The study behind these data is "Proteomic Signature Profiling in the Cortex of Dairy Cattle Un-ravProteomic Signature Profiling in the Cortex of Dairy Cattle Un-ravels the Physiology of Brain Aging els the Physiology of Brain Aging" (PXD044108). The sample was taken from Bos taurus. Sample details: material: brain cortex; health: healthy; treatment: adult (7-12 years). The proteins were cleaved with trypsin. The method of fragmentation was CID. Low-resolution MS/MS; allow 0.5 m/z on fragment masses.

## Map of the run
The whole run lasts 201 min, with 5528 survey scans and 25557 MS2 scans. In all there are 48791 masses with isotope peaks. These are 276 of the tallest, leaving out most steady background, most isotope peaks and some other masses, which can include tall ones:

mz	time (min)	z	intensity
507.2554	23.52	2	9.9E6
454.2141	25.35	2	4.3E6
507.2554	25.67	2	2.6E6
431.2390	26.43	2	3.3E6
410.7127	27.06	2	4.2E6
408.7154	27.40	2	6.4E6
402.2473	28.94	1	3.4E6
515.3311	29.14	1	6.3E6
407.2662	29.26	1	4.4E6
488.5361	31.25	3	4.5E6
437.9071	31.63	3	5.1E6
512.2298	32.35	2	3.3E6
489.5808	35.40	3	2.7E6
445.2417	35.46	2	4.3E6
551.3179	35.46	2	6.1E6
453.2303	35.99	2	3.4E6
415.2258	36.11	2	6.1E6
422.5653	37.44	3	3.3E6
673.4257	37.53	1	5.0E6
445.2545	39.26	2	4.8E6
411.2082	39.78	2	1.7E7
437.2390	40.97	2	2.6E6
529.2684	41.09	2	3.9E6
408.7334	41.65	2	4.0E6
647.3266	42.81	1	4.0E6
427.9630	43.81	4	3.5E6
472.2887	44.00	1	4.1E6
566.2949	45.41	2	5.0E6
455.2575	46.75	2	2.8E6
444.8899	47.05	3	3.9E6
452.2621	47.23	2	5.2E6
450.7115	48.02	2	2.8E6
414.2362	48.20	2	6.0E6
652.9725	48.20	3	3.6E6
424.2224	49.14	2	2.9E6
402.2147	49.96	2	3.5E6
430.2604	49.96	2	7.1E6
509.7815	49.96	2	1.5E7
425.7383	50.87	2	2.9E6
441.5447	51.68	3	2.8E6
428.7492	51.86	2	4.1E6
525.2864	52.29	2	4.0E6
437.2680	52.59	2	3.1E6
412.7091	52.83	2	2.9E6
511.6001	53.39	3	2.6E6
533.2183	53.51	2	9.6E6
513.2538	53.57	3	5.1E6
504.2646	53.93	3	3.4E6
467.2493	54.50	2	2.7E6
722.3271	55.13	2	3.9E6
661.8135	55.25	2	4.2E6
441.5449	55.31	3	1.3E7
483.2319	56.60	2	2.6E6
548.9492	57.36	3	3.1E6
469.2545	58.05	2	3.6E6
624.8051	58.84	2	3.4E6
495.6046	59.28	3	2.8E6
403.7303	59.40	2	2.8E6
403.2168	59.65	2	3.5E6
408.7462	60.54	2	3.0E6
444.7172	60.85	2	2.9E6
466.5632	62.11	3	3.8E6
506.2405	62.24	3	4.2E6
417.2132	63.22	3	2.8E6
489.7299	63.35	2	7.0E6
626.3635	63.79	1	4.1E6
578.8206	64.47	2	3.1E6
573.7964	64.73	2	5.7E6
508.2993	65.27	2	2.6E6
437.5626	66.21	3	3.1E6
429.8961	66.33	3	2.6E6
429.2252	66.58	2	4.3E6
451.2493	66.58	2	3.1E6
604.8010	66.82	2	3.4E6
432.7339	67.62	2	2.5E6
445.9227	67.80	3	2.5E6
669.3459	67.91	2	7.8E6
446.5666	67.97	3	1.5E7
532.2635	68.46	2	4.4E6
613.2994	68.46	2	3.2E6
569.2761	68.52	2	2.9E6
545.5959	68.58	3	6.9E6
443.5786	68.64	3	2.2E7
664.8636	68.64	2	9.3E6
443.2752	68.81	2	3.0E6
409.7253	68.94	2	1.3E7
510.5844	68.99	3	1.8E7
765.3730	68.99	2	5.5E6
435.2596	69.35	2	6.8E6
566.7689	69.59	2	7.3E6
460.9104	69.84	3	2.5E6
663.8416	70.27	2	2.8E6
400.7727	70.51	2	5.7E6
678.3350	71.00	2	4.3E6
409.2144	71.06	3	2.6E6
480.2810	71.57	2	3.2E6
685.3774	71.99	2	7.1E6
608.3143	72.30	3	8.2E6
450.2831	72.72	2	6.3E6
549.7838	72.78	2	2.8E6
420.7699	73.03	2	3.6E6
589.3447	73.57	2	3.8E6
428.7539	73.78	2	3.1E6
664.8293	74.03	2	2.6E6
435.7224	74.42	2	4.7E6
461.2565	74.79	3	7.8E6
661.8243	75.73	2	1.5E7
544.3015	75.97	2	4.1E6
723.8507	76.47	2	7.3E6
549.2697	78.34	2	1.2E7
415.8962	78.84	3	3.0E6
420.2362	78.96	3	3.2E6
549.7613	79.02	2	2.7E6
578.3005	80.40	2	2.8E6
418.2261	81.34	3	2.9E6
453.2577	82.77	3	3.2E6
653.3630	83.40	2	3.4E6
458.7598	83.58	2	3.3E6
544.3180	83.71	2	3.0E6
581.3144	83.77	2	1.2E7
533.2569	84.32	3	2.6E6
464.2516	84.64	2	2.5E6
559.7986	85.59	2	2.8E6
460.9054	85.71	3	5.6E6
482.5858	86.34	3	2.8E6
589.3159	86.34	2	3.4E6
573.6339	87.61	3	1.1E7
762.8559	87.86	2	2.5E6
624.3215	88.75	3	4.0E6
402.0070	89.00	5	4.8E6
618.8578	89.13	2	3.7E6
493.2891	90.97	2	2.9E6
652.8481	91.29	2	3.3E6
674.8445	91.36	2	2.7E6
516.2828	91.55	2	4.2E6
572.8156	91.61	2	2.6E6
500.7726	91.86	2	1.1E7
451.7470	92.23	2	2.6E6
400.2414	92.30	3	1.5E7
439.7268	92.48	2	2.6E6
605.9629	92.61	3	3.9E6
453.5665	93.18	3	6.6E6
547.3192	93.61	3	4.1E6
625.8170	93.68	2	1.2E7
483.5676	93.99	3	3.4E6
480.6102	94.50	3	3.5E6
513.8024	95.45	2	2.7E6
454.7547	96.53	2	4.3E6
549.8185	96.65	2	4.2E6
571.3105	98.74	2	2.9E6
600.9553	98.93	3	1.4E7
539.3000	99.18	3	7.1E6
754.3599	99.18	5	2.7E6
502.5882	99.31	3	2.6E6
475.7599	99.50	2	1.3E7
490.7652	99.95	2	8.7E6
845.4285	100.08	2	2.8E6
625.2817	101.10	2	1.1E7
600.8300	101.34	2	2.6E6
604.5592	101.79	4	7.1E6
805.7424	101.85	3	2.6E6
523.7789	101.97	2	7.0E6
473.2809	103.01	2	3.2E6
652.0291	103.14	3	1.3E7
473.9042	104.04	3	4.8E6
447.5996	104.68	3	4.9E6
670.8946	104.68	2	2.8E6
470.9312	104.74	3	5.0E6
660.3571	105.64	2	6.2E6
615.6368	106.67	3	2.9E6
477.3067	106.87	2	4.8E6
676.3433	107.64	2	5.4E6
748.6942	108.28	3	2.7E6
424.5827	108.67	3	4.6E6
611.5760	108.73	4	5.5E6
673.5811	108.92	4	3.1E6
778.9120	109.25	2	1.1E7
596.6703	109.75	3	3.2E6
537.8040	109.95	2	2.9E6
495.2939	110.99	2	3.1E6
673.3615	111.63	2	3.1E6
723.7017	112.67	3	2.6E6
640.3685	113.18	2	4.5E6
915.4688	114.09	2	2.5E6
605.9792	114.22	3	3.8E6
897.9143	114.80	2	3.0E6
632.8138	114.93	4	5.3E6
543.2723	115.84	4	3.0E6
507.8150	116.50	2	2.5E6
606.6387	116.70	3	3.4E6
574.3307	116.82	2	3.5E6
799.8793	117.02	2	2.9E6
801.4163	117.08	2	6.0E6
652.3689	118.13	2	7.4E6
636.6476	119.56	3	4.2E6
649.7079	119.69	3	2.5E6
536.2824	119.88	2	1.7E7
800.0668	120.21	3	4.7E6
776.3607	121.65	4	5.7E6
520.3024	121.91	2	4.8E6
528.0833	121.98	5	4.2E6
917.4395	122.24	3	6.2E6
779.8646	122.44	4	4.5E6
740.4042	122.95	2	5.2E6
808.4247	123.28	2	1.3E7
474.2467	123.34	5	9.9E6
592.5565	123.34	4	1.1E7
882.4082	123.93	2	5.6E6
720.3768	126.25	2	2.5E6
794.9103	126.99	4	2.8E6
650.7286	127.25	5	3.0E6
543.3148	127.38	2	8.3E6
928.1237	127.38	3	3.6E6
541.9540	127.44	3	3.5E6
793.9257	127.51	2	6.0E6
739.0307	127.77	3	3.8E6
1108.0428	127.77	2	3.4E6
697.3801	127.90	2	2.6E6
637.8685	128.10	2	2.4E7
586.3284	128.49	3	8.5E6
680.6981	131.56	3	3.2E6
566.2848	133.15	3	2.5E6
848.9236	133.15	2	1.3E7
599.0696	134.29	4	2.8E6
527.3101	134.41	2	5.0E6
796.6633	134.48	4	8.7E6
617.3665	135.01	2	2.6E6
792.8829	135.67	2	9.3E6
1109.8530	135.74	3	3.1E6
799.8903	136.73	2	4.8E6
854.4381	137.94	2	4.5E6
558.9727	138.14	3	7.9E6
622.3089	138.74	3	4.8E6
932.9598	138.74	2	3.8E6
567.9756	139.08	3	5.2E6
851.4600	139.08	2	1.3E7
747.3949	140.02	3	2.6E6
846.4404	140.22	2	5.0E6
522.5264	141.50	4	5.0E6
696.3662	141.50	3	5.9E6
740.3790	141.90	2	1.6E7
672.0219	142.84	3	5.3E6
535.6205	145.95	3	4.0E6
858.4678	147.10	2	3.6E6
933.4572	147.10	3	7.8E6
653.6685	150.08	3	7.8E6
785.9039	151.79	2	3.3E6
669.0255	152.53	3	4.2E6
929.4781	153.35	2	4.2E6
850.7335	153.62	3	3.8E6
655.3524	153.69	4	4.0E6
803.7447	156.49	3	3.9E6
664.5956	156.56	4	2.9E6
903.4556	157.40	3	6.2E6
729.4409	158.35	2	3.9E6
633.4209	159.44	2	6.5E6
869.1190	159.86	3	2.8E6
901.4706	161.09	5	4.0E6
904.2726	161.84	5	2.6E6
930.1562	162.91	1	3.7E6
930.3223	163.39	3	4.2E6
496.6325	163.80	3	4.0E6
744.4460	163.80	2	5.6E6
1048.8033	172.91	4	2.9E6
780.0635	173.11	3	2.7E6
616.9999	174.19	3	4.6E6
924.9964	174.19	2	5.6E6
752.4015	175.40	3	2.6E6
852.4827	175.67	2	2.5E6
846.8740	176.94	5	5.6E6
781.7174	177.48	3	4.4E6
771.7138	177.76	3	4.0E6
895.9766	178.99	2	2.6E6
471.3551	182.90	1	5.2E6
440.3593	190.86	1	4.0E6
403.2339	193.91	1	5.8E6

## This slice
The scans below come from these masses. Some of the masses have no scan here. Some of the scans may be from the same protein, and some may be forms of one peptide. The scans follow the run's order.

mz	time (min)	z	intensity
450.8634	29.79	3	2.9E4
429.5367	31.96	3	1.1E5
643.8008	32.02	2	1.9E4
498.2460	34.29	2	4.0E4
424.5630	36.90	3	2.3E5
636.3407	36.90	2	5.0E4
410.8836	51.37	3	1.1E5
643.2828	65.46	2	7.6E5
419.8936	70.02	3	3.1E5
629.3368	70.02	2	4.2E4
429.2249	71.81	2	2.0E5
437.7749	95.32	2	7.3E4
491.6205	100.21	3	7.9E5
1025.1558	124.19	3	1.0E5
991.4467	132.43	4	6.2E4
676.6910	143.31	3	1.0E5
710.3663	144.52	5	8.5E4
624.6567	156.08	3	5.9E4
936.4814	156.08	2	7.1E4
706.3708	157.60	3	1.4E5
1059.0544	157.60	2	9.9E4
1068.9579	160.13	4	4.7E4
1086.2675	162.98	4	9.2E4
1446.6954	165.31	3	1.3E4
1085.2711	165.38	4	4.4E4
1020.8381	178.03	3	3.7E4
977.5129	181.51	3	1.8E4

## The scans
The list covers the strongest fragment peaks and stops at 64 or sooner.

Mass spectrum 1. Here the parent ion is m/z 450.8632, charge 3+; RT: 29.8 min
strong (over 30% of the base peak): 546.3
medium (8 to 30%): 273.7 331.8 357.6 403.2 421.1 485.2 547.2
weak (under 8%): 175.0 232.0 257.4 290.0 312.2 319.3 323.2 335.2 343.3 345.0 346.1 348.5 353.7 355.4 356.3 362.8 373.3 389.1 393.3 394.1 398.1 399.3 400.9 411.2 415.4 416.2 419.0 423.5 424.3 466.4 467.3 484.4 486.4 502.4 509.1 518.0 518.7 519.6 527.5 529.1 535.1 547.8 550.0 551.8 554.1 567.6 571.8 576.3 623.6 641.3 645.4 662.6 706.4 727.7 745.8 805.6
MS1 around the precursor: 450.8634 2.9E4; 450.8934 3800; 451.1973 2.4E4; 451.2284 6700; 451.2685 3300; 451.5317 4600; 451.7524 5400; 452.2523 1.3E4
Labelled peaks:
m/z 335.2: y2
m/z 546.3: y4
m/z 273.7: y4++
m/z 706.4: y5
m/z 353.7: y5++
m/z 485.2: b5
m/z 645.4: b6
m/z 403.2: b7++
m/z 547.2: y4 13C
Top candidate: KGAVEC[+57.0215]C[+57.0215]PNC[+57.0215]R
Posterior probability: 99%
Also possible: n/a
Source protein: DnaJ homolog subfamily A member 1 (DNAJA1, Q5E954)

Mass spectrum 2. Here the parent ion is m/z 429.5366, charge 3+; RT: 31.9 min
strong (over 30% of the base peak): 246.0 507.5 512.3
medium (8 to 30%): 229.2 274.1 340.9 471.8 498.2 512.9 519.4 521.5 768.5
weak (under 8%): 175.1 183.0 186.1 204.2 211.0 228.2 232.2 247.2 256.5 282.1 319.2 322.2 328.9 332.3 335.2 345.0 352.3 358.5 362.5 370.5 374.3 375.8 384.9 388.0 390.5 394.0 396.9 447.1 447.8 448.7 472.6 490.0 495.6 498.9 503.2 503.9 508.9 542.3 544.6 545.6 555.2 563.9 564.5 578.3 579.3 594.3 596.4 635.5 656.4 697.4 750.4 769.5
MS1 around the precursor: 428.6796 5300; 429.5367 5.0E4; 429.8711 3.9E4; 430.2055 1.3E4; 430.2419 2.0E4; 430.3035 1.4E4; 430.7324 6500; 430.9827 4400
Labelled peaks:
m/z 175.1: y1
m/z 519.4: y5
m/z 656.4: y6
m/z 471.8: y9++
m/z 507.5: y10++
m/z 563.9: y11++
m/z 274.1: b2
m/z 345.0: b3
m/z 768.5: b7
m/z 521.5: b10++
m/z 229.2: y2-NH3
m/z 498.2: y10-H2O++
m/z 512.3: b10-H2O++
m/z 246.0: y2 or a2
m/z 769.5: b7 13C
Top candidate: C[+57.0215]LATNAHGTDAR
Posterior probability: 99%
Also possible: n/a
Source protein: Intercellular adhesion molecule 5 (ICAM5, A0AAA9S660)

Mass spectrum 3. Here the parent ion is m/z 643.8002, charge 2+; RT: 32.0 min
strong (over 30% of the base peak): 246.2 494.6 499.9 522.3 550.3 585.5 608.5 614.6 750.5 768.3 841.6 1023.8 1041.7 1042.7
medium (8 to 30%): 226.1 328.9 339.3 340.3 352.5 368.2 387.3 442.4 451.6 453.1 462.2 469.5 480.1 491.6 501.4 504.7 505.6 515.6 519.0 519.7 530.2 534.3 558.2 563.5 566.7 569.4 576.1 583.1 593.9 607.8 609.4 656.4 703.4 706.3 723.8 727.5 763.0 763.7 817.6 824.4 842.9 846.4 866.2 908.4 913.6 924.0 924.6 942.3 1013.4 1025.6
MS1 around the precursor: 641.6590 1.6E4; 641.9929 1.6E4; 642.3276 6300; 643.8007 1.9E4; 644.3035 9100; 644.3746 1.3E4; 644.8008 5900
Labelled peaks:
m/z 462.2: y4
m/z 656.4: y6
m/z 328.9: y6++
m/z 727.5: y7
m/z 841.6: y8
m/z 942.3: y9
m/z 1013.4: y10
m/z 768.3: b7
m/z 1041.7: b10
m/z 501.4: y5-H2O
m/z 824.4: y8-NH3
m/z 908.4: b9-H2O
m/z 246.2: y2 or a2
Top candidate: C[+57.0215]LATNAHGTDAR
Posterior probability: 99%
Also possible: n/a
Source protein: Intercellular adhesion molecule 5 (ICAM5, A0AAA9S660)

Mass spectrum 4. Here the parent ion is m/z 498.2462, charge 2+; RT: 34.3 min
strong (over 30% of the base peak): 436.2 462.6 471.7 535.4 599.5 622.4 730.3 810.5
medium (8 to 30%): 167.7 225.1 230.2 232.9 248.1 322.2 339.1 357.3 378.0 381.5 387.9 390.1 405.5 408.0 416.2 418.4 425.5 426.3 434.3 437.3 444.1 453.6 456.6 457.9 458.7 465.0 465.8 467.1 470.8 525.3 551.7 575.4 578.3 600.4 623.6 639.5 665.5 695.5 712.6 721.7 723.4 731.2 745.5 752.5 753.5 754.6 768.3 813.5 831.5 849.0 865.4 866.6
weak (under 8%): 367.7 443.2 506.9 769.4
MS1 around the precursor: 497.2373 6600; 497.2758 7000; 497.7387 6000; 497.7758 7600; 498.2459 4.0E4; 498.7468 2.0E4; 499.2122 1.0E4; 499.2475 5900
Labelled peaks:
m/z 248.1: y2
m/z 436.2: y4
m/z 535.4: y5
m/z 622.4: y6
m/z 723.4: y7
m/z 810.5: y8
m/z 434.3: y9++
m/z 230.2: y2-H2O
m/z 357.3: b4-NH3
m/z 443.2: b5-H2O
m/z 599.5: b7-H2O
m/z 730.3: b8-H2O
m/z 831.5: b9-H2O
m/z 437.3: y4 13C
m/z 600.4: b7-H2O 13C
m/z 731.2: b8-H2O 13C
Top candidate: QGSTSVGMTK
Posterior probability: 99%
Also possible: n/a
Source protein: G protein regulated inducer of neurite outgrowth 1 (GPRIN1, F1N748)

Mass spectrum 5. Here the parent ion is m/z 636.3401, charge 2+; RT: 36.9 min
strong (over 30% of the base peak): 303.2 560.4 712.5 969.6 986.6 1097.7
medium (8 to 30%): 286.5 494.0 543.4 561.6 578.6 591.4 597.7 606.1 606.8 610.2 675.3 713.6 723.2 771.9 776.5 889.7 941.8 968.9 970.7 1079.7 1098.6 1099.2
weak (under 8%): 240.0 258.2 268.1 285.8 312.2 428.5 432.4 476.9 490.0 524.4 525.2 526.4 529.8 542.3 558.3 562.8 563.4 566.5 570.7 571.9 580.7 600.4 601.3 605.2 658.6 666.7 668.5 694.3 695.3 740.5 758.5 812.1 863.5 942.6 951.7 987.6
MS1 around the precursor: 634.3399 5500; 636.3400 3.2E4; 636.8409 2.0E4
Labelled peaks:
m/z 303.2: y2
m/z 432.4: y3
m/z 560.4: y4
m/z 675.3: y5
m/z 776.5: y6
m/z 889.7: y7
m/z 986.6: y8
m/z 494.0: y8++
m/z 571.9: y9++
m/z 286.5: b2
m/z 712.5: b6
m/z 969.6: b8
m/z 1097.7: b9
m/z 542.3: y4-H2O
m/z 543.4: y4-NH3
m/z 758.5: y6-H2O
m/z 694.3: b6-H2O
m/z 951.7: b8-H2O
m/z 1079.7: b9-H2O
m/z 258.2: a2
m/z 561.6: y4 13C
m/z 713.6: b6 13C
m/z 970.7: b8 13C
m/z 987.6: y8 13C
m/z 1098.6: b9 13C
Top candidate: [+42.0106]-SRPLTDQEKR
Posterior probability: 99%
Also possible: n/a
Source protein: Glycogen phosphorylase, muscle form (PYGM, P79334)

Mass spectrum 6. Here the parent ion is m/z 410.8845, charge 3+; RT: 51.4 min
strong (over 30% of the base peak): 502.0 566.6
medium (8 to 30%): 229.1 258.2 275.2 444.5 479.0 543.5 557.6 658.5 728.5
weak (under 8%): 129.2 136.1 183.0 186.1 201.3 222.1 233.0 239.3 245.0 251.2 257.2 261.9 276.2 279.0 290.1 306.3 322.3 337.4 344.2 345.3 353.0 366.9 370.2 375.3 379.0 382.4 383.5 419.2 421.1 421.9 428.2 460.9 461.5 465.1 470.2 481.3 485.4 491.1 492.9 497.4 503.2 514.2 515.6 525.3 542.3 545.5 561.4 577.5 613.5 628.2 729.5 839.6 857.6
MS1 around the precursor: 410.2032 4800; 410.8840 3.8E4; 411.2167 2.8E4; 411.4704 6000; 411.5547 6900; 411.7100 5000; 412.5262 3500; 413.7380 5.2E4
Labelled peaks:
m/z 275.2: y2
m/z 444.5: y7++
m/z 502.0: y8++
m/z 566.6: y9++
m/z 229.1: b2
m/z 728.5: b6
m/z 479.0: b8++
m/z 129.2: y1-H2O
m/z 257.2: y2-H2O
m/z 258.2: y2-NH3
m/z 485.4: y4-H2O
m/z 557.6: y9-H2O++
m/z 729.5: b6 13C
Top candidate: VEDVERLDQK
Posterior probability: 99%
Also possible: n/a
Source protein: Glycogen phosphorylase, muscle form (PYGM, P79334)

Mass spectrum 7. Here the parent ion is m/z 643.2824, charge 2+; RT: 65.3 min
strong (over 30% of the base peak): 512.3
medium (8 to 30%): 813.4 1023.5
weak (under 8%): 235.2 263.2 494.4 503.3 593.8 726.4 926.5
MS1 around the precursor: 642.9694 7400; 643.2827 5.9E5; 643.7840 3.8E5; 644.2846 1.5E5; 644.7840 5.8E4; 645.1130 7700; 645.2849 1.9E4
Labelled peaks:
m/z 726.4: y6
m/z 813.4: y7
m/z 926.5: y8
m/z 1023.5: y9
m/z 512.3: y9++
m/z 593.8: y10++
m/z 263.2: b2
m/z 503.3: y9-H2O++
m/z 235.2: a2
Top candidate: VYPLSSC[+57.0215]C[+57.0215]GDK
Posterior probability: 99%
Also possible: n/a
Source protein: Ig-like domain-containing protein (A0A3Q1M3L6)

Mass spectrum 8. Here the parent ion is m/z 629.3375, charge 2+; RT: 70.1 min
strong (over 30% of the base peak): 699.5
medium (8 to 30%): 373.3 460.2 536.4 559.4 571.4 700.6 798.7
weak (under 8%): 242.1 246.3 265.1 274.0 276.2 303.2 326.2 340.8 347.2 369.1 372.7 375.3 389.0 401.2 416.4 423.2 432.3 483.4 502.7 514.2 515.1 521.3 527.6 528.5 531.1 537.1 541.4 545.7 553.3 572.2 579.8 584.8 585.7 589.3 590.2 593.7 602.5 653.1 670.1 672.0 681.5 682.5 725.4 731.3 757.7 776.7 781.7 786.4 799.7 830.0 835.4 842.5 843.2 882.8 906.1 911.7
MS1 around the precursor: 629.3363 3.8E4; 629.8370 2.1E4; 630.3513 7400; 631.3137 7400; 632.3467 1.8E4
Labelled peaks:
m/z 416.4: y3
m/z 699.5: y6
m/z 798.7: y7
m/z 911.7: y8
m/z 536.4: y9++
m/z 347.2: b3
m/z 460.2: b4
m/z 559.4: b5
m/z 681.5: y6-H2O
m/z 541.4: b5-H2O
m/z 700.6: y6 13C
m/z 799.7: y7 13C
Top candidate: ADC[+57.0215]LVPGEIRK
Posterior probability: 99%
Also possible: n/a
Source protein: Septin-5 (SEPTIN5, Q0VC68)

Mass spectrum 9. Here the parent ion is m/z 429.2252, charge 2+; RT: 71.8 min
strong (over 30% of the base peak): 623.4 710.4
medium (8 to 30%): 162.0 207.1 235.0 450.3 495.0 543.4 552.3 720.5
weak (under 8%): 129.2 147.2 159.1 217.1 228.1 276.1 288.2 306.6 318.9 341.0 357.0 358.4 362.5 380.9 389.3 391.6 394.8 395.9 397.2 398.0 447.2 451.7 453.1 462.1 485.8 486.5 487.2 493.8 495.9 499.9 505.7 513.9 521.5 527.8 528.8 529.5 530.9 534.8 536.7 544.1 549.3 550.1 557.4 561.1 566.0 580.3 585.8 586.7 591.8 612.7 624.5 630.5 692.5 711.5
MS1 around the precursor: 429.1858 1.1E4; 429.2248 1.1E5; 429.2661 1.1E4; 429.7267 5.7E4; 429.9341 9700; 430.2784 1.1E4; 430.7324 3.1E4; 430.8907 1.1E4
Labelled peaks:
m/z 147.2: y1
m/z 276.1: y2
m/z 389.3: y3
m/z 552.3: y4
m/z 623.4: y5
m/z 710.4: y6
m/z 235.0: b2
m/z 129.2: y1-H2O
m/z 217.1: b2-H2O
m/z 288.2: b3-H2O
m/z 207.1: a2
m/z 624.5: y5 13C
Top candidate: FSAYLEK
Posterior probability: 99%
Also possible: n/a
Source protein: Glycogen phosphorylase, muscle form (PYGM, P79334)

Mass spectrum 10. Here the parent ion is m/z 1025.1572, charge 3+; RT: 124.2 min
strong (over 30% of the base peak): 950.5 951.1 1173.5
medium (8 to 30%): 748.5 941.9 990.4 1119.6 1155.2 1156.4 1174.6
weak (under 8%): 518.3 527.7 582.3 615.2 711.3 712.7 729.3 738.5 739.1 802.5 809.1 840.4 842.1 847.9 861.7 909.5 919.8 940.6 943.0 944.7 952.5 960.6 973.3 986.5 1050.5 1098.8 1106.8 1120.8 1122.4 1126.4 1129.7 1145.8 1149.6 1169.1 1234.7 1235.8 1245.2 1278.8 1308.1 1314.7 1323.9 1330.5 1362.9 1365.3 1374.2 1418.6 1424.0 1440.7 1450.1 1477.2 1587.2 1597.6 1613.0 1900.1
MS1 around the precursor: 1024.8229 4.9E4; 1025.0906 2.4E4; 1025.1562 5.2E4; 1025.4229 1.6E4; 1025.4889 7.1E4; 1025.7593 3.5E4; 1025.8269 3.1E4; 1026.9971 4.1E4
Labelled peaks:
m/z 518.3: y4
m/z 748.5: y6
m/z 990.4: y8
m/z 1119.6: y9
m/z 1234.7: y10
m/z 738.5: y12++
m/z 802.5: y13++
m/z 1900.1: y16
m/z 950.5: y16++
m/z 729.3: b6
m/z 944.7: b8
m/z 1173.5: b10
m/z 1106.8: b19++
m/z 582.3: b5-H2O
m/z 711.3: b6-H2O
m/z 941.9: y16-H2O++ or y16-NH3++
m/z 1174.6: b10 13C
m/z 1235.8: y10 13C
Top candidate: NLVSWESQTQPQAQLQDEEITEDDLR selected as M+1
Posterior probability: 70%
Also possible: NLVSWESQTQ[+0.9840]PQAQLQDEEITEDDLR - 10%; other - 20%
The 1 Da shift has two readings: isotope or deamidation.
Source protein: Syntaxin-7 (STX7, Q3ZBT5), if the peptide is right

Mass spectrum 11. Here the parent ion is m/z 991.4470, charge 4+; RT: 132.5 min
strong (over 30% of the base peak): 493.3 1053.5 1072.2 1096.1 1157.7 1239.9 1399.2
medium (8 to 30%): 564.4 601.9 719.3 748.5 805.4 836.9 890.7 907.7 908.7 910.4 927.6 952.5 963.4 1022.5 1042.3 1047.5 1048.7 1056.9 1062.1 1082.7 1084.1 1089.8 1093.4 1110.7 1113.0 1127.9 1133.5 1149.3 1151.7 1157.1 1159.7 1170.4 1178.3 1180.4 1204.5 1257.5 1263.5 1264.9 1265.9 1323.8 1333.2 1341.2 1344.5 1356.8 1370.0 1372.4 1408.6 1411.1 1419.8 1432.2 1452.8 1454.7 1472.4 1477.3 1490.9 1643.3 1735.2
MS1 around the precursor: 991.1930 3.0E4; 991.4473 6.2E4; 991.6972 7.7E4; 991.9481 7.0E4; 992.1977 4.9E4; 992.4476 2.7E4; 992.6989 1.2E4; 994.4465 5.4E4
Labelled peaks:
m/z 493.3: y4
m/z 564.4: y5
m/z 748.5: y7
m/z 890.7: y9
m/z 1056.9: y20++
m/z 1053.5: y29+++
m/z 805.4: b8
m/z 1408.6: b25++
m/z 1472.4: b27++
m/z 1643.3: b31++
m/z 1110.7: b11-NH3
m/z 1399.2: b25-H2O++
m/z 1178.3: y33+++ or y22-H2O++
Top candidate: MVTVSAESPPQMDESTC[+57.0215]PSHQSWLEGAEAAALAC[+57.0215]SAR selected as M+1
Posterior probability: 85%
Also possible: other - 15%
Source protein: Intercellular adhesion molecule 5 (ICAM5, A0AAA9S660)

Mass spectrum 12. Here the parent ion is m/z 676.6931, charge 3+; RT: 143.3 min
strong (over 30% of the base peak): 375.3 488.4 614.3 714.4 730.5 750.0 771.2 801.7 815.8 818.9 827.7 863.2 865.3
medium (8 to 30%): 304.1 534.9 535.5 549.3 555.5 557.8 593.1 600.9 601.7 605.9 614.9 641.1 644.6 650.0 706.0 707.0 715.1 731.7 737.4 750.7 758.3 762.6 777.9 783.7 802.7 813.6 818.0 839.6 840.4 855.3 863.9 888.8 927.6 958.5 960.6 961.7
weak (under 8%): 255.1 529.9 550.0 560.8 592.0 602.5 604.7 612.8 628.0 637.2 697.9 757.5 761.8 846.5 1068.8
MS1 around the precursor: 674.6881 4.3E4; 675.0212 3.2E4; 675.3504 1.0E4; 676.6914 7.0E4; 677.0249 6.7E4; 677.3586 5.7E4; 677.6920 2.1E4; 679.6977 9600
Labelled peaks:
m/z 304.1: y2
m/z 375.3: y3
m/z 488.4: y4
m/z 601.7: y5
m/z 730.5: y6
m/z 801.7: y7
m/z 1068.8: y10
m/z 534.9: y10++
m/z 592.0: y11++
m/z 737.4: y13++
m/z 555.5: b4
m/z 846.5: b6
m/z 960.6: b7
m/z 557.8: b9++
m/z 614.3: b10++
m/z 650.0: b11++
m/z 714.4: b12++
m/z 771.2: b13++
m/z 827.7: b14++
m/z 863.2: b15++
m/z 641.1: b11-H2O++
m/z 927.6: b16++ or y16-H2O++
m/z 602.5: y5 13C
m/z 731.7: y6 13C
m/z 802.7: y7 13C
m/z 961.7: b7 13C
Top candidate: RWLVMC[+57.0215]NPGLAEIIAER
Posterior probability: 99%
Also possible: n/a
Source protein: Glycogen phosphorylase, muscle form (PYGM, P79334)

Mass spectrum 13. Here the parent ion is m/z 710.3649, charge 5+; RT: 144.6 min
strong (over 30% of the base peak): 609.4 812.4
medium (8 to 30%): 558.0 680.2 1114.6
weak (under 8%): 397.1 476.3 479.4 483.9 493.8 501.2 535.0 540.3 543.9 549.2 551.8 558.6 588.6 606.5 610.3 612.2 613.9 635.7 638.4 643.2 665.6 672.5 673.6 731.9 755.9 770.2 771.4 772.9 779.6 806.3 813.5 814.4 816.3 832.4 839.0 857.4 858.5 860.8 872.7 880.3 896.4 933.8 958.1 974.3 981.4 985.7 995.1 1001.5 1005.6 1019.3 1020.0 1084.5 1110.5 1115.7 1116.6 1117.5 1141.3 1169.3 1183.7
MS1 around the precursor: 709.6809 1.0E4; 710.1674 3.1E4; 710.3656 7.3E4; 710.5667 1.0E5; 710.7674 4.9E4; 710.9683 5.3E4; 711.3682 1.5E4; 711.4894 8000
Labelled peaks:
m/z 609.4: y10++
m/z 1020.0: y18++
m/z 680.2: y18+++
m/z 812.4: y22+++
m/z 1114.6: b10
m/z 558.0: b10++
m/z 1115.7: b10 13C
Top candidate: ITFHGEGDQEPGLEPGDIIIVLDQ[+0.9840]KDHAVFTR
Posterior probability: 20%
Also possible: ITFHGEGDQEPGLEPGDIIIVLDQKDHAVFTR selected as M+1 - 10%; other - 70%
Source protein: DnaJ homolog subfamily A member 1 (DNAJA1, Q5E954), if the peptide is right

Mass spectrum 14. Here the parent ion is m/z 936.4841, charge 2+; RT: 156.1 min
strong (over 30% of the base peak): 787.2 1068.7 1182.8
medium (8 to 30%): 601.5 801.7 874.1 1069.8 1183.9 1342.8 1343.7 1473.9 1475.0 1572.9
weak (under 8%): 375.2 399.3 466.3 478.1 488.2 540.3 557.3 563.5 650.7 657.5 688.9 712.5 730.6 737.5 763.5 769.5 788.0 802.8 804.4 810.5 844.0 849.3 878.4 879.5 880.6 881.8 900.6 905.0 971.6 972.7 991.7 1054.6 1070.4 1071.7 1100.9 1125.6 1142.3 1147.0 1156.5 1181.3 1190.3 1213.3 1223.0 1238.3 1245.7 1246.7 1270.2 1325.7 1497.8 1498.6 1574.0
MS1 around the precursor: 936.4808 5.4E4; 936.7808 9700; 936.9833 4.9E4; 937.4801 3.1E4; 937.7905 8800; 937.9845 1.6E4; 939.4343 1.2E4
Against scan 12, this peptide measures about 156.10 Da lighter. Recurring here: that scan's y3, y4, y5, y6, y7, y10 and y13++. Moved by the same mass: scan 12's b4 to 399.3 (b3 here), b7 to 804.4 (b6 here).
Labelled peaks:
m/z 375.2: y3
m/z 488.2: y4
m/z 601.5: y5
m/z 730.6: y6
m/z 801.7: y7
m/z 971.6: y9
m/z 1068.7: y10
m/z 1182.8: y11
m/z 1342.8: y12
m/z 1473.9: y13
m/z 737.5: y13++
m/z 1572.9: y14
m/z 787.2: y14++
m/z 399.3: b3
m/z 804.4: b6
m/z 1071.7: b9
m/z 1497.8: b13
m/z 712.5: y6-H2O
m/z 1325.7: y12-NH3
m/z 1054.6: b9-NH3
m/z 1125.6: b10-NH3
m/z 802.8: y7 13C
m/z 972.7: y9 13C
m/z 1069.8: y10 13C
m/z 1183.9: y11 13C
m/z 1343.7: y12 13C
m/z 1475.0: y13 13C
m/z 1574.0: y14 13C
Top candidate: WLVMC[+57.0215]NPGLAEIIAER
Posterior probability: 99%
Also possible: n/a
Source protein: Glycogen phosphorylase, muscle form (PYGM, P79334)

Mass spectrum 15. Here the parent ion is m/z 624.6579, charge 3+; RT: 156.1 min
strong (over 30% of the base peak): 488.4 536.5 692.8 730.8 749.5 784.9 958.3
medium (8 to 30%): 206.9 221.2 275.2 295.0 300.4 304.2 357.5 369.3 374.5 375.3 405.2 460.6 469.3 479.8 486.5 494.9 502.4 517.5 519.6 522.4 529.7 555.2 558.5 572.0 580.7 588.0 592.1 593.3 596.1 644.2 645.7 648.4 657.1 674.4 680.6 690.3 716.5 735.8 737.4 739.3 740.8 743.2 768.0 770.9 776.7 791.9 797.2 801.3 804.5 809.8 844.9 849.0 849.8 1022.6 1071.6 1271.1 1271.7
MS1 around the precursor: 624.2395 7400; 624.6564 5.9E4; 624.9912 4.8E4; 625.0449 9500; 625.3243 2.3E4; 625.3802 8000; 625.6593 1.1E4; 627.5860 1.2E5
Same neutral mass as scan 14, in a different charge state and at about the same time. The peaks in common include scan 14's b6, b9, y3, y4, y6, y7 and y13++.
Labelled peaks:
m/z 304.2: y2
m/z 375.3: y3
m/z 488.4: y4
m/z 730.8: y6
m/z 801.3: y7
m/z 486.5: y9++
m/z 592.1: y11++
m/z 737.4: y13++
m/z 300.4: b2
m/z 690.3: b5
m/z 804.5: b6
m/z 958.3: b8
m/z 479.8: b8++
m/z 1071.6: b9
m/z 536.5: b9++
m/z 572.0: b10++
m/z 1271.7: b11
m/z 692.8: b12++
m/z 749.5: b13++
m/z 784.9: b14++
m/z 849.8: b15++
Top candidate: WLVMC[+57.0215]NPGLAEIIAER
Posterior probability: 99%
Also possible: n/a
Source protein: Glycogen phosphorylase, muscle form (PYGM, P79334)

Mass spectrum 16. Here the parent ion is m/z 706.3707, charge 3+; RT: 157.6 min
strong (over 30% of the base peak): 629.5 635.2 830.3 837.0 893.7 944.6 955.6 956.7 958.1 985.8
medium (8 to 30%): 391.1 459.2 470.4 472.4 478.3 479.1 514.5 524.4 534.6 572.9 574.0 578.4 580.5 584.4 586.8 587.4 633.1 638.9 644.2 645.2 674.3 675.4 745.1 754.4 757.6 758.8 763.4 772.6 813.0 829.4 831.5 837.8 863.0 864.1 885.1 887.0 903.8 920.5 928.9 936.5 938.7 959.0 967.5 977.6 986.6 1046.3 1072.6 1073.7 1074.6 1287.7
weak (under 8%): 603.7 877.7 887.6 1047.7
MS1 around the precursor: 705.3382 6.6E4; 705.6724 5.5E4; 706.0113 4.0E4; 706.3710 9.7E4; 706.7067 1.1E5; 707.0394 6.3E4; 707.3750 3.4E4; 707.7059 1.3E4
Labelled peaks:
m/z 470.4: y4
m/z 584.4: y5
m/z 830.3: y7
m/z 587.4: y11++
m/z 772.6: y14++
m/z 967.5: y17++
m/z 944.6: b8
m/z 1072.6: b10
m/z 1287.7: b12
m/z 985.8: b18++
m/z 837.0: y15-H2O++
m/z 893.7: y16-H2O++
m/z 958.1: y17-H2O++
m/z 644.2: y12++ or b12++
Top candidate: AIEIFEQIGANTMDNPLLK
Posterior probability: 90%
Also possible: n/a
Source protein: Beta-soluble NSF attachment protein (NAPB, P81126)

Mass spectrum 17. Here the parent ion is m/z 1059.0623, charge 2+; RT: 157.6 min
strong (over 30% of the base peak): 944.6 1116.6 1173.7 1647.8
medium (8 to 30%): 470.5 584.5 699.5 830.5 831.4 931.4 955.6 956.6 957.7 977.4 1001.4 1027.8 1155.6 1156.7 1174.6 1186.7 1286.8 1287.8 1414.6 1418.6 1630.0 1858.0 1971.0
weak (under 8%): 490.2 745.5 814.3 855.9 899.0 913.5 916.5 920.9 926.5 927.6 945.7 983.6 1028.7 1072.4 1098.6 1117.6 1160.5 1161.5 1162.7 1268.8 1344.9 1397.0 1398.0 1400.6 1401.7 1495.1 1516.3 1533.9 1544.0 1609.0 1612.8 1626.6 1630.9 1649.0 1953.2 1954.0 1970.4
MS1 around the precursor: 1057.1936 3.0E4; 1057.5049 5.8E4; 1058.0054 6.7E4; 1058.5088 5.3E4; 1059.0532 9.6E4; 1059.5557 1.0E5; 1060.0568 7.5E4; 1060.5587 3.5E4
Same neutral mass as scan 16, at another charge and at about the same time. Shared peaks include that scan's b8, y4, y5 and y7.
Labelled peaks:
m/z 470.5: y4
m/z 584.5: y5
m/z 699.5: y6
m/z 830.5: y7
m/z 931.4: y8
m/z 1116.6: y10
m/z 1173.7: y11
m/z 1286.8: y12
m/z 1414.6: y13
m/z 944.6: b8
m/z 1001.4: b9
m/z 1186.7: b11
m/z 1418.6: b13
m/z 1533.9: b14
m/z 1647.8: b15
m/z 1858.0: b17
m/z 1971.0: b18
m/z 913.5: y8-H2O
m/z 1098.6: y10-H2O
m/z 1155.6: y11-H2O
m/z 1156.7: y11-NH3
m/z 1268.8: y12-H2O
m/z 1397.0: y13-H2O
m/z 814.3: b7-NH3
m/z 926.5: b8-H2O
m/z 927.6: b8-NH3
m/z 983.6: b9-H2O
m/z 1400.6: b13-H2O
m/z 916.5: a8
m/z 945.7: b8 13C
m/z 1117.6: y10 13C
m/z 1174.6: y11 13C
m/z 1398.0: y13-H2O 13C
m/z 1649.0: b15 13C
Top candidate: AIEIFEQIGANTMDNPLLK
Posterior probability: 90%
Also possible: n/a
Source protein: Beta-soluble NSF attachment protein (NAPB, P81126)

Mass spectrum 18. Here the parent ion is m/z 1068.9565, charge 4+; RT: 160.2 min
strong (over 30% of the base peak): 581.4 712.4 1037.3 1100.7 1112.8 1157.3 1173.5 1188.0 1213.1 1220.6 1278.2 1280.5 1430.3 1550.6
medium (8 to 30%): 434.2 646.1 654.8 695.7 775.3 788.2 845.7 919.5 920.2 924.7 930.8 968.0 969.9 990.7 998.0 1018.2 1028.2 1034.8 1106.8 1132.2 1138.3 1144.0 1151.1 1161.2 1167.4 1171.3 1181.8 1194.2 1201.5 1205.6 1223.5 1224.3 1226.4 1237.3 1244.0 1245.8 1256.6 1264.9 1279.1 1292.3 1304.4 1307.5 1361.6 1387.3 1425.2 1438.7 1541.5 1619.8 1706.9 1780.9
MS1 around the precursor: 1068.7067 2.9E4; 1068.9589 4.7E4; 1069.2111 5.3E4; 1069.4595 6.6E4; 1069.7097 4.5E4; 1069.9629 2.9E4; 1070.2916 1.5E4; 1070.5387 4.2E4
Labelled peaks:
m/z 434.2: y4
m/z 581.4: y5
m/z 712.4: y6
m/z 1173.5: y10
m/z 845.7: y14++
m/z 1194.2: y31+++
m/z 919.5: b8
m/z 990.7: b9
m/z 1106.8: b19++
m/z 1292.3: b23++
m/z 1550.6: b27++
m/z 1780.9: b31++
Top candidate: EGVMEFLLANHPLDC[+57.0215]PIC[+57.0215]DQGGEC[+57.0215]DLQDQSMMFGSDR selected as M+1
Posterior probability: 40%
Also possible: EGVMEFLLAN[+0.9840]HPLDC[+57.0215]PIC[+57.0215]DQGGEC[+57.0215]DLQDQSMMFGSDR - 20%; EGVMEFLLANHPLDC[+57.0215]PIC[+57.0215]DQ[+0.9840]GGEC[+57.0215]DLQDQSMMFGSDR - 10%; EGVMEFLLANHPLDC[+57.0215]PIC[+57.0215]DQGGEC[+57.0215]DLQ[+0.9840]DQSMMFGSDR - 10%; other - 20%
Source protein: NADH-ubiquinone oxidoreductase 75 kDa subunit, mitochondrial (NDUFS1, P15690), if the peptide is right

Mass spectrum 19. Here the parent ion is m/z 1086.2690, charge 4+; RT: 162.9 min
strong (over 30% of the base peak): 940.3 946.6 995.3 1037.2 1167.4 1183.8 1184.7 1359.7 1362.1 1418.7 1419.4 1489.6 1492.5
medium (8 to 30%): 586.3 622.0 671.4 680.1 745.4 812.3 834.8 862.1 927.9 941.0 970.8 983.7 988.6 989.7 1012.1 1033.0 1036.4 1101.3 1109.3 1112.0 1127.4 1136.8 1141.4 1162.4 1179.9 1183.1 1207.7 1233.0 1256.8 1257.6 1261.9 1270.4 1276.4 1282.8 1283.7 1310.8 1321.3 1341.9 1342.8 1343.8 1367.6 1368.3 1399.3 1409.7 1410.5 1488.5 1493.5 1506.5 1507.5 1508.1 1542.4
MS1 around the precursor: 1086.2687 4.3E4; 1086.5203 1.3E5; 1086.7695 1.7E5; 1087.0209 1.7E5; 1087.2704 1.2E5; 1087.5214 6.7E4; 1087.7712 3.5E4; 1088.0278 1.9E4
Labelled peaks:
m/z 862.1: y16++
m/z 1167.4: y21++
m/z 1233.0: y22++
m/z 1276.4: y23++
m/z 1418.7: y26++
m/z 946.6: y26+++
m/z 1492.5: y27++
m/z 995.3: y27+++
m/z 1359.7: b13
m/z 1506.5: b14
m/z 1179.9: b22++
m/z 1310.8: b24++ or y24-H2O++
m/z 1409.7: b26++ or y26-H2O++
m/z 1507.5: b14 13C
Top candidate: QIADFMASTSHAVFPTSSMNFSMMTPINDLHTADSLNLAK
Posterior probability: 90%
Also possible: n/a
Source protein: Adducin 2 (ADD2, F1MXA4)

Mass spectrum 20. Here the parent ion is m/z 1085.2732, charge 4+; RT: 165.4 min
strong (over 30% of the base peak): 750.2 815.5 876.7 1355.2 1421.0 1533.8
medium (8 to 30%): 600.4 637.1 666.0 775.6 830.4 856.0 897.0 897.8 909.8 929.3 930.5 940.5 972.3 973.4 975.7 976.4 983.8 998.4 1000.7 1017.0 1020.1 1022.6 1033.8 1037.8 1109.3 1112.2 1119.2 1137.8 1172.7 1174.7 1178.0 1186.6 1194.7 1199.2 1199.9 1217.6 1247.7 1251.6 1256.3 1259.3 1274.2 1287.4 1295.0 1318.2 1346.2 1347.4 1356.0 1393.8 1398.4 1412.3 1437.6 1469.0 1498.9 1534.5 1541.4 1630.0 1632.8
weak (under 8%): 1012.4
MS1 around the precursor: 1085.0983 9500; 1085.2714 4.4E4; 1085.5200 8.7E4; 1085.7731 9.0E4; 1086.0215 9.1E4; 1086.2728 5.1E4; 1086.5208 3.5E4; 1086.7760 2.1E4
Labelled peaks:
m/z 775.6: y7
m/z 876.7: y8
m/z 975.7: y9
m/z 637.1: y12++
m/z 1498.9: y14
m/z 750.2: y14++
m/z 1033.8: y19++
m/z 972.3: b18++
m/z 1000.7: b19++
m/z 1186.6: b22++
m/z 1421.0: b26++
m/z 1533.8: b28++
m/z 815.5: b15++ or y15++
m/z 1355.2: b25++ or y25++
m/z 1630.0: y15 or b15
Top candidate: VYPLSSC[+57.0215]C[+57.0215]GDKSSSTVTLGC[+57.0215]LVSSYMPEPVTVTWNSGALK
Posterior probability: 90%
Also possible: n/a
Source protein: Ig-like domain-containing protein (A0A3Q1M3L6)

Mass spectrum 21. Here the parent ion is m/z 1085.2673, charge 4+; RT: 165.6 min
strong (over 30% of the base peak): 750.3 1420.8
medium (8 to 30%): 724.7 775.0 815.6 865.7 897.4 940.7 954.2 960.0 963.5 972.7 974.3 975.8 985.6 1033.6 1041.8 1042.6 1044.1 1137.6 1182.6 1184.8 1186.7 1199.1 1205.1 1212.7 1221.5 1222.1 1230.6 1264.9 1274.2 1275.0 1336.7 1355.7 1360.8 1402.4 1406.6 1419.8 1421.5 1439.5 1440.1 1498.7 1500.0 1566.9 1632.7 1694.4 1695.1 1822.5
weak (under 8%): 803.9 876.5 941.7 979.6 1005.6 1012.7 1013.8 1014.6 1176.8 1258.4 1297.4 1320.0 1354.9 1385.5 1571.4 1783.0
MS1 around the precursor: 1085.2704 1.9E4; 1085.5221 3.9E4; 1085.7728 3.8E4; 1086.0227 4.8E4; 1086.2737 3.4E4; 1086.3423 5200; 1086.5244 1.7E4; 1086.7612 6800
The same precursor as scan 20 and at about the same time. The peaks in common include that scan's b22++, b26++, y8, y14, y14++ and y19++.
Labelled peaks:
m/z 876.5: y8
m/z 1498.7: y14
m/z 750.3: y14++
m/z 940.7: y17++
m/z 1033.6: y19++
m/z 1199.1: y22++
m/z 1186.7: b22++
m/z 1420.8: b26++
m/z 1336.7: b12-H2O
m/z 815.6: b15++ or y15++
Top candidate: VYPLSSC[+57.0215]C[+57.0215]GDKSSSTVTLGC[+57.0215]LVSSYMPEPVTVTWNSGALK
Posterior probability: 90%
Also possible: n/a
Source protein: Ig-like domain-containing protein (A0A3Q1M3L6)

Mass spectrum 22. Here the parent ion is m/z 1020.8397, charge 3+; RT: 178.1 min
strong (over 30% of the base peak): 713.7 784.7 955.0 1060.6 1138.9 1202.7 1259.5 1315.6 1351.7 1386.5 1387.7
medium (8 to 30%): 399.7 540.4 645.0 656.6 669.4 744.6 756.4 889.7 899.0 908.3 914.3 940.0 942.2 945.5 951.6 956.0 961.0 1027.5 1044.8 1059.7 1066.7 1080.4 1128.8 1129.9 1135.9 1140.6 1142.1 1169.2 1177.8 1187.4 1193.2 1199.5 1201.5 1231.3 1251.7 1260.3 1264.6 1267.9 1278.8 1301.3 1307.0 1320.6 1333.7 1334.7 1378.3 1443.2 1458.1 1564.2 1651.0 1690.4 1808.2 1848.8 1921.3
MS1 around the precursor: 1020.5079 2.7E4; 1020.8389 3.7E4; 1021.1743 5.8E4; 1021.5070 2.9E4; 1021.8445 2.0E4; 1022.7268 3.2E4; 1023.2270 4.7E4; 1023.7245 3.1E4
Labelled peaks:
m/z 656.6: y6
m/z 713.7: y7
m/z 784.7: y8
m/z 955.0: y10
m/z 1140.6: y12
m/z 1848.8: b15
m/z 1138.9: b20++
m/z 1202.7: b22++
m/z 1259.5: b23++
m/z 1315.6: b24++
m/z 1386.5: b26++
m/z 1443.2: b27++
m/z 1201.5: b9-H2O
m/z 951.6: b16-H2O++
m/z 1044.8: b18-H2O++
m/z 1080.4: b19-H2O++
m/z 1129.9: b20-H2O++
m/z 1307.0: b24-H2O++
m/z 669.4: a5
m/z 956.0: y10 13C
Top candidate: YQNQYC[+57.0215]TFNDDIQGTASVAVAGILAALR selected as M+1
Posterior probability: 85%
Also possible: other - 15%
Source protein: Malic enzyme (ME1, B8Y898)

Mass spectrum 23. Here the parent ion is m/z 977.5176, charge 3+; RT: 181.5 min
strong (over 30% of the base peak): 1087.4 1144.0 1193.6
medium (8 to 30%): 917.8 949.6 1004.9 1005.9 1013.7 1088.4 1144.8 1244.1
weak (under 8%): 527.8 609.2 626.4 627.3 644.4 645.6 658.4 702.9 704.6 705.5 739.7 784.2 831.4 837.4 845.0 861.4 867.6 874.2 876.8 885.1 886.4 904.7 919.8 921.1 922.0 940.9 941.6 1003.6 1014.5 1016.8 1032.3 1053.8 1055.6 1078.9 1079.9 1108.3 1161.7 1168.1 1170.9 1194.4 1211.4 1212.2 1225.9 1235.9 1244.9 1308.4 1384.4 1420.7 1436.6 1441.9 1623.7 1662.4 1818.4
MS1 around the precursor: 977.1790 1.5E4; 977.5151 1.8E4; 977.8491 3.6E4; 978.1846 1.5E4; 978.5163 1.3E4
Labelled peaks:
m/z 1441.9: y13
m/z 921.1: y18++
m/z 949.6: y19++
m/z 1013.7: y20++
m/z 1144.0: y22++
m/z 1193.6: y23++
m/z 1244.1: y24++
m/z 644.4: b6
m/z 626.4: b6-H2O
m/z 1004.9: y20-H2O++ or y20-NH3++
m/z 1087.4: y9 or y21++
m/z 645.6: b6 13C
Top candidate: LSDQTVLFQGAGEAALGIAHLIVM[+15.9949]AMEK selected as M+1
Posterior probability: 50%
Also possible: LSDQTVLFQGAGEAALGIAHLIVMAM[+15.9949]EK selected as M+1 - 40%; other - 10%
The site of the modification is ambiguous.
Source protein: Malic enzyme (ME1, B8Y898)

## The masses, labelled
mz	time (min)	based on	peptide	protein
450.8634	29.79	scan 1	KGAVEC[+57.0215]C[+57.0215]PNC[+57.0215]R	DNAJA1
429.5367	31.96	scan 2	C[+57.0215]LATNAHGTDAR	ICAM5
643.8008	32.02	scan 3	C[+57.0215]LATNAHGTDAR	ICAM5
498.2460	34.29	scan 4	QGSTSVGMTK	GPRIN1
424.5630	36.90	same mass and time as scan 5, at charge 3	[+42.0106]-SRPLTDQEKR	PYGM
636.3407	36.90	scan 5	[+42.0106]-SRPLTDQEKR	PYGM
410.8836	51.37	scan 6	VEDVERLDQK	PYGM
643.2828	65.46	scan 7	VYPLSSC[+57.0215]C[+57.0215]GDK	Ig-like domain-containing protein (A0A3Q1M3L6)
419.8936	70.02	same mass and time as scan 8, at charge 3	ADC[+57.0215]LVPGEIRK	SEPTIN5
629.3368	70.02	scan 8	ADC[+57.0215]LVPGEIRK	SEPTIN5
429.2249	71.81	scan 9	FSAYLEK	PYGM
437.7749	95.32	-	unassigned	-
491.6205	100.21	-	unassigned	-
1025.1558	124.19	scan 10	NLVSWESQTQPQAQLQDEEITEDDLR selected as M+1 (uncertain)	STX7, if the peptide is right
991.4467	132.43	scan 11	MVTVSAESPPQMDESTC[+57.0215]PSHQSWLEGAEAAALAC[+57.0215]SAR selected as M+1	ICAM5
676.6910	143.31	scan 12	RWLVMC[+57.0215]NPGLAEIIAER	PYGM
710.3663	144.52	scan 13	ITFHGEGDQEPGLEPGDIIIVLDQ[+0.9840]KDHAVFTR (only a guess)	DNAJA1, if the peptide is right
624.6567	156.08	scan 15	WLVMC[+57.0215]NPGLAEIIAER	PYGM
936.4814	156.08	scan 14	WLVMC[+57.0215]NPGLAEIIAER	PYGM
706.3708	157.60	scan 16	AIEIFEQIGANTMDNPLLK	NAPB
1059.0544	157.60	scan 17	AIEIFEQIGANTMDNPLLK	NAPB
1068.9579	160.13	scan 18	EGVMEFLLANHPLDC[+57.0215]PIC[+57.0215]DQGGEC[+57.0215]DLQDQSMMFGSDR selected as M+1 (only a guess)	NDUFS1, if the peptide is right
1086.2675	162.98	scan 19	QIADFMASTSHAVFPTSSMNFSMMTPINDLHTADSLNLAK	ADD2
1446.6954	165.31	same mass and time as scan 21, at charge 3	VYPLSSC[+57.0215]C[+57.0215]GDKSSSTVTLGC[+57.0215]LVSSYMPEPVTVTWNSGALK	Ig-like domain-containing protein (A0A3Q1M3L6)
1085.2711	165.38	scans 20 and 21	VYPLSSC[+57.0215]C[+57.0215]GDKSSSTVTLGC[+57.0215]LVSSYMPEPVTVTWNSGALK	Ig-like domain-containing protein (A0A3Q1M3L6)
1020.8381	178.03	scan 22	YQNQYC[+57.0215]TFNDDIQGTASVAVAGILAALR selected as M+1	ME1
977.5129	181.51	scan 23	LSDQTVLFQGAGEAALGIAHLIVM[+15.9949]AMEK selected as M+1 (site uncertain)	ME1

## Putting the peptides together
- Scans 2, 3 and 11: 2 peptides of Intercellular adhesion molecule 5 (ICAM5, A0AAA9S660). These scans cover residues 718-754 and 786-797 of its 984 residues.
- Scans 5, 6, 9, 12, 14 and 15: 5 peptides of Glycogen phosphorylase, muscle form (PYGM, P79334). These scans cover residues 2-11, 491-507, 546-552 and 716-725 of its 842 residues.
- Scans 7, 20 and 21: 2 peptides of Ig-like domain-containing protein (A0A3Q1M3L6). These scans cover residues 34-73 of its 425 residues.
- Scans 22 and 23: 2 peptides of Malic enzyme (ME1, B8Y898). These scans cover residues 259-286 and 292-319 of its 571 residues.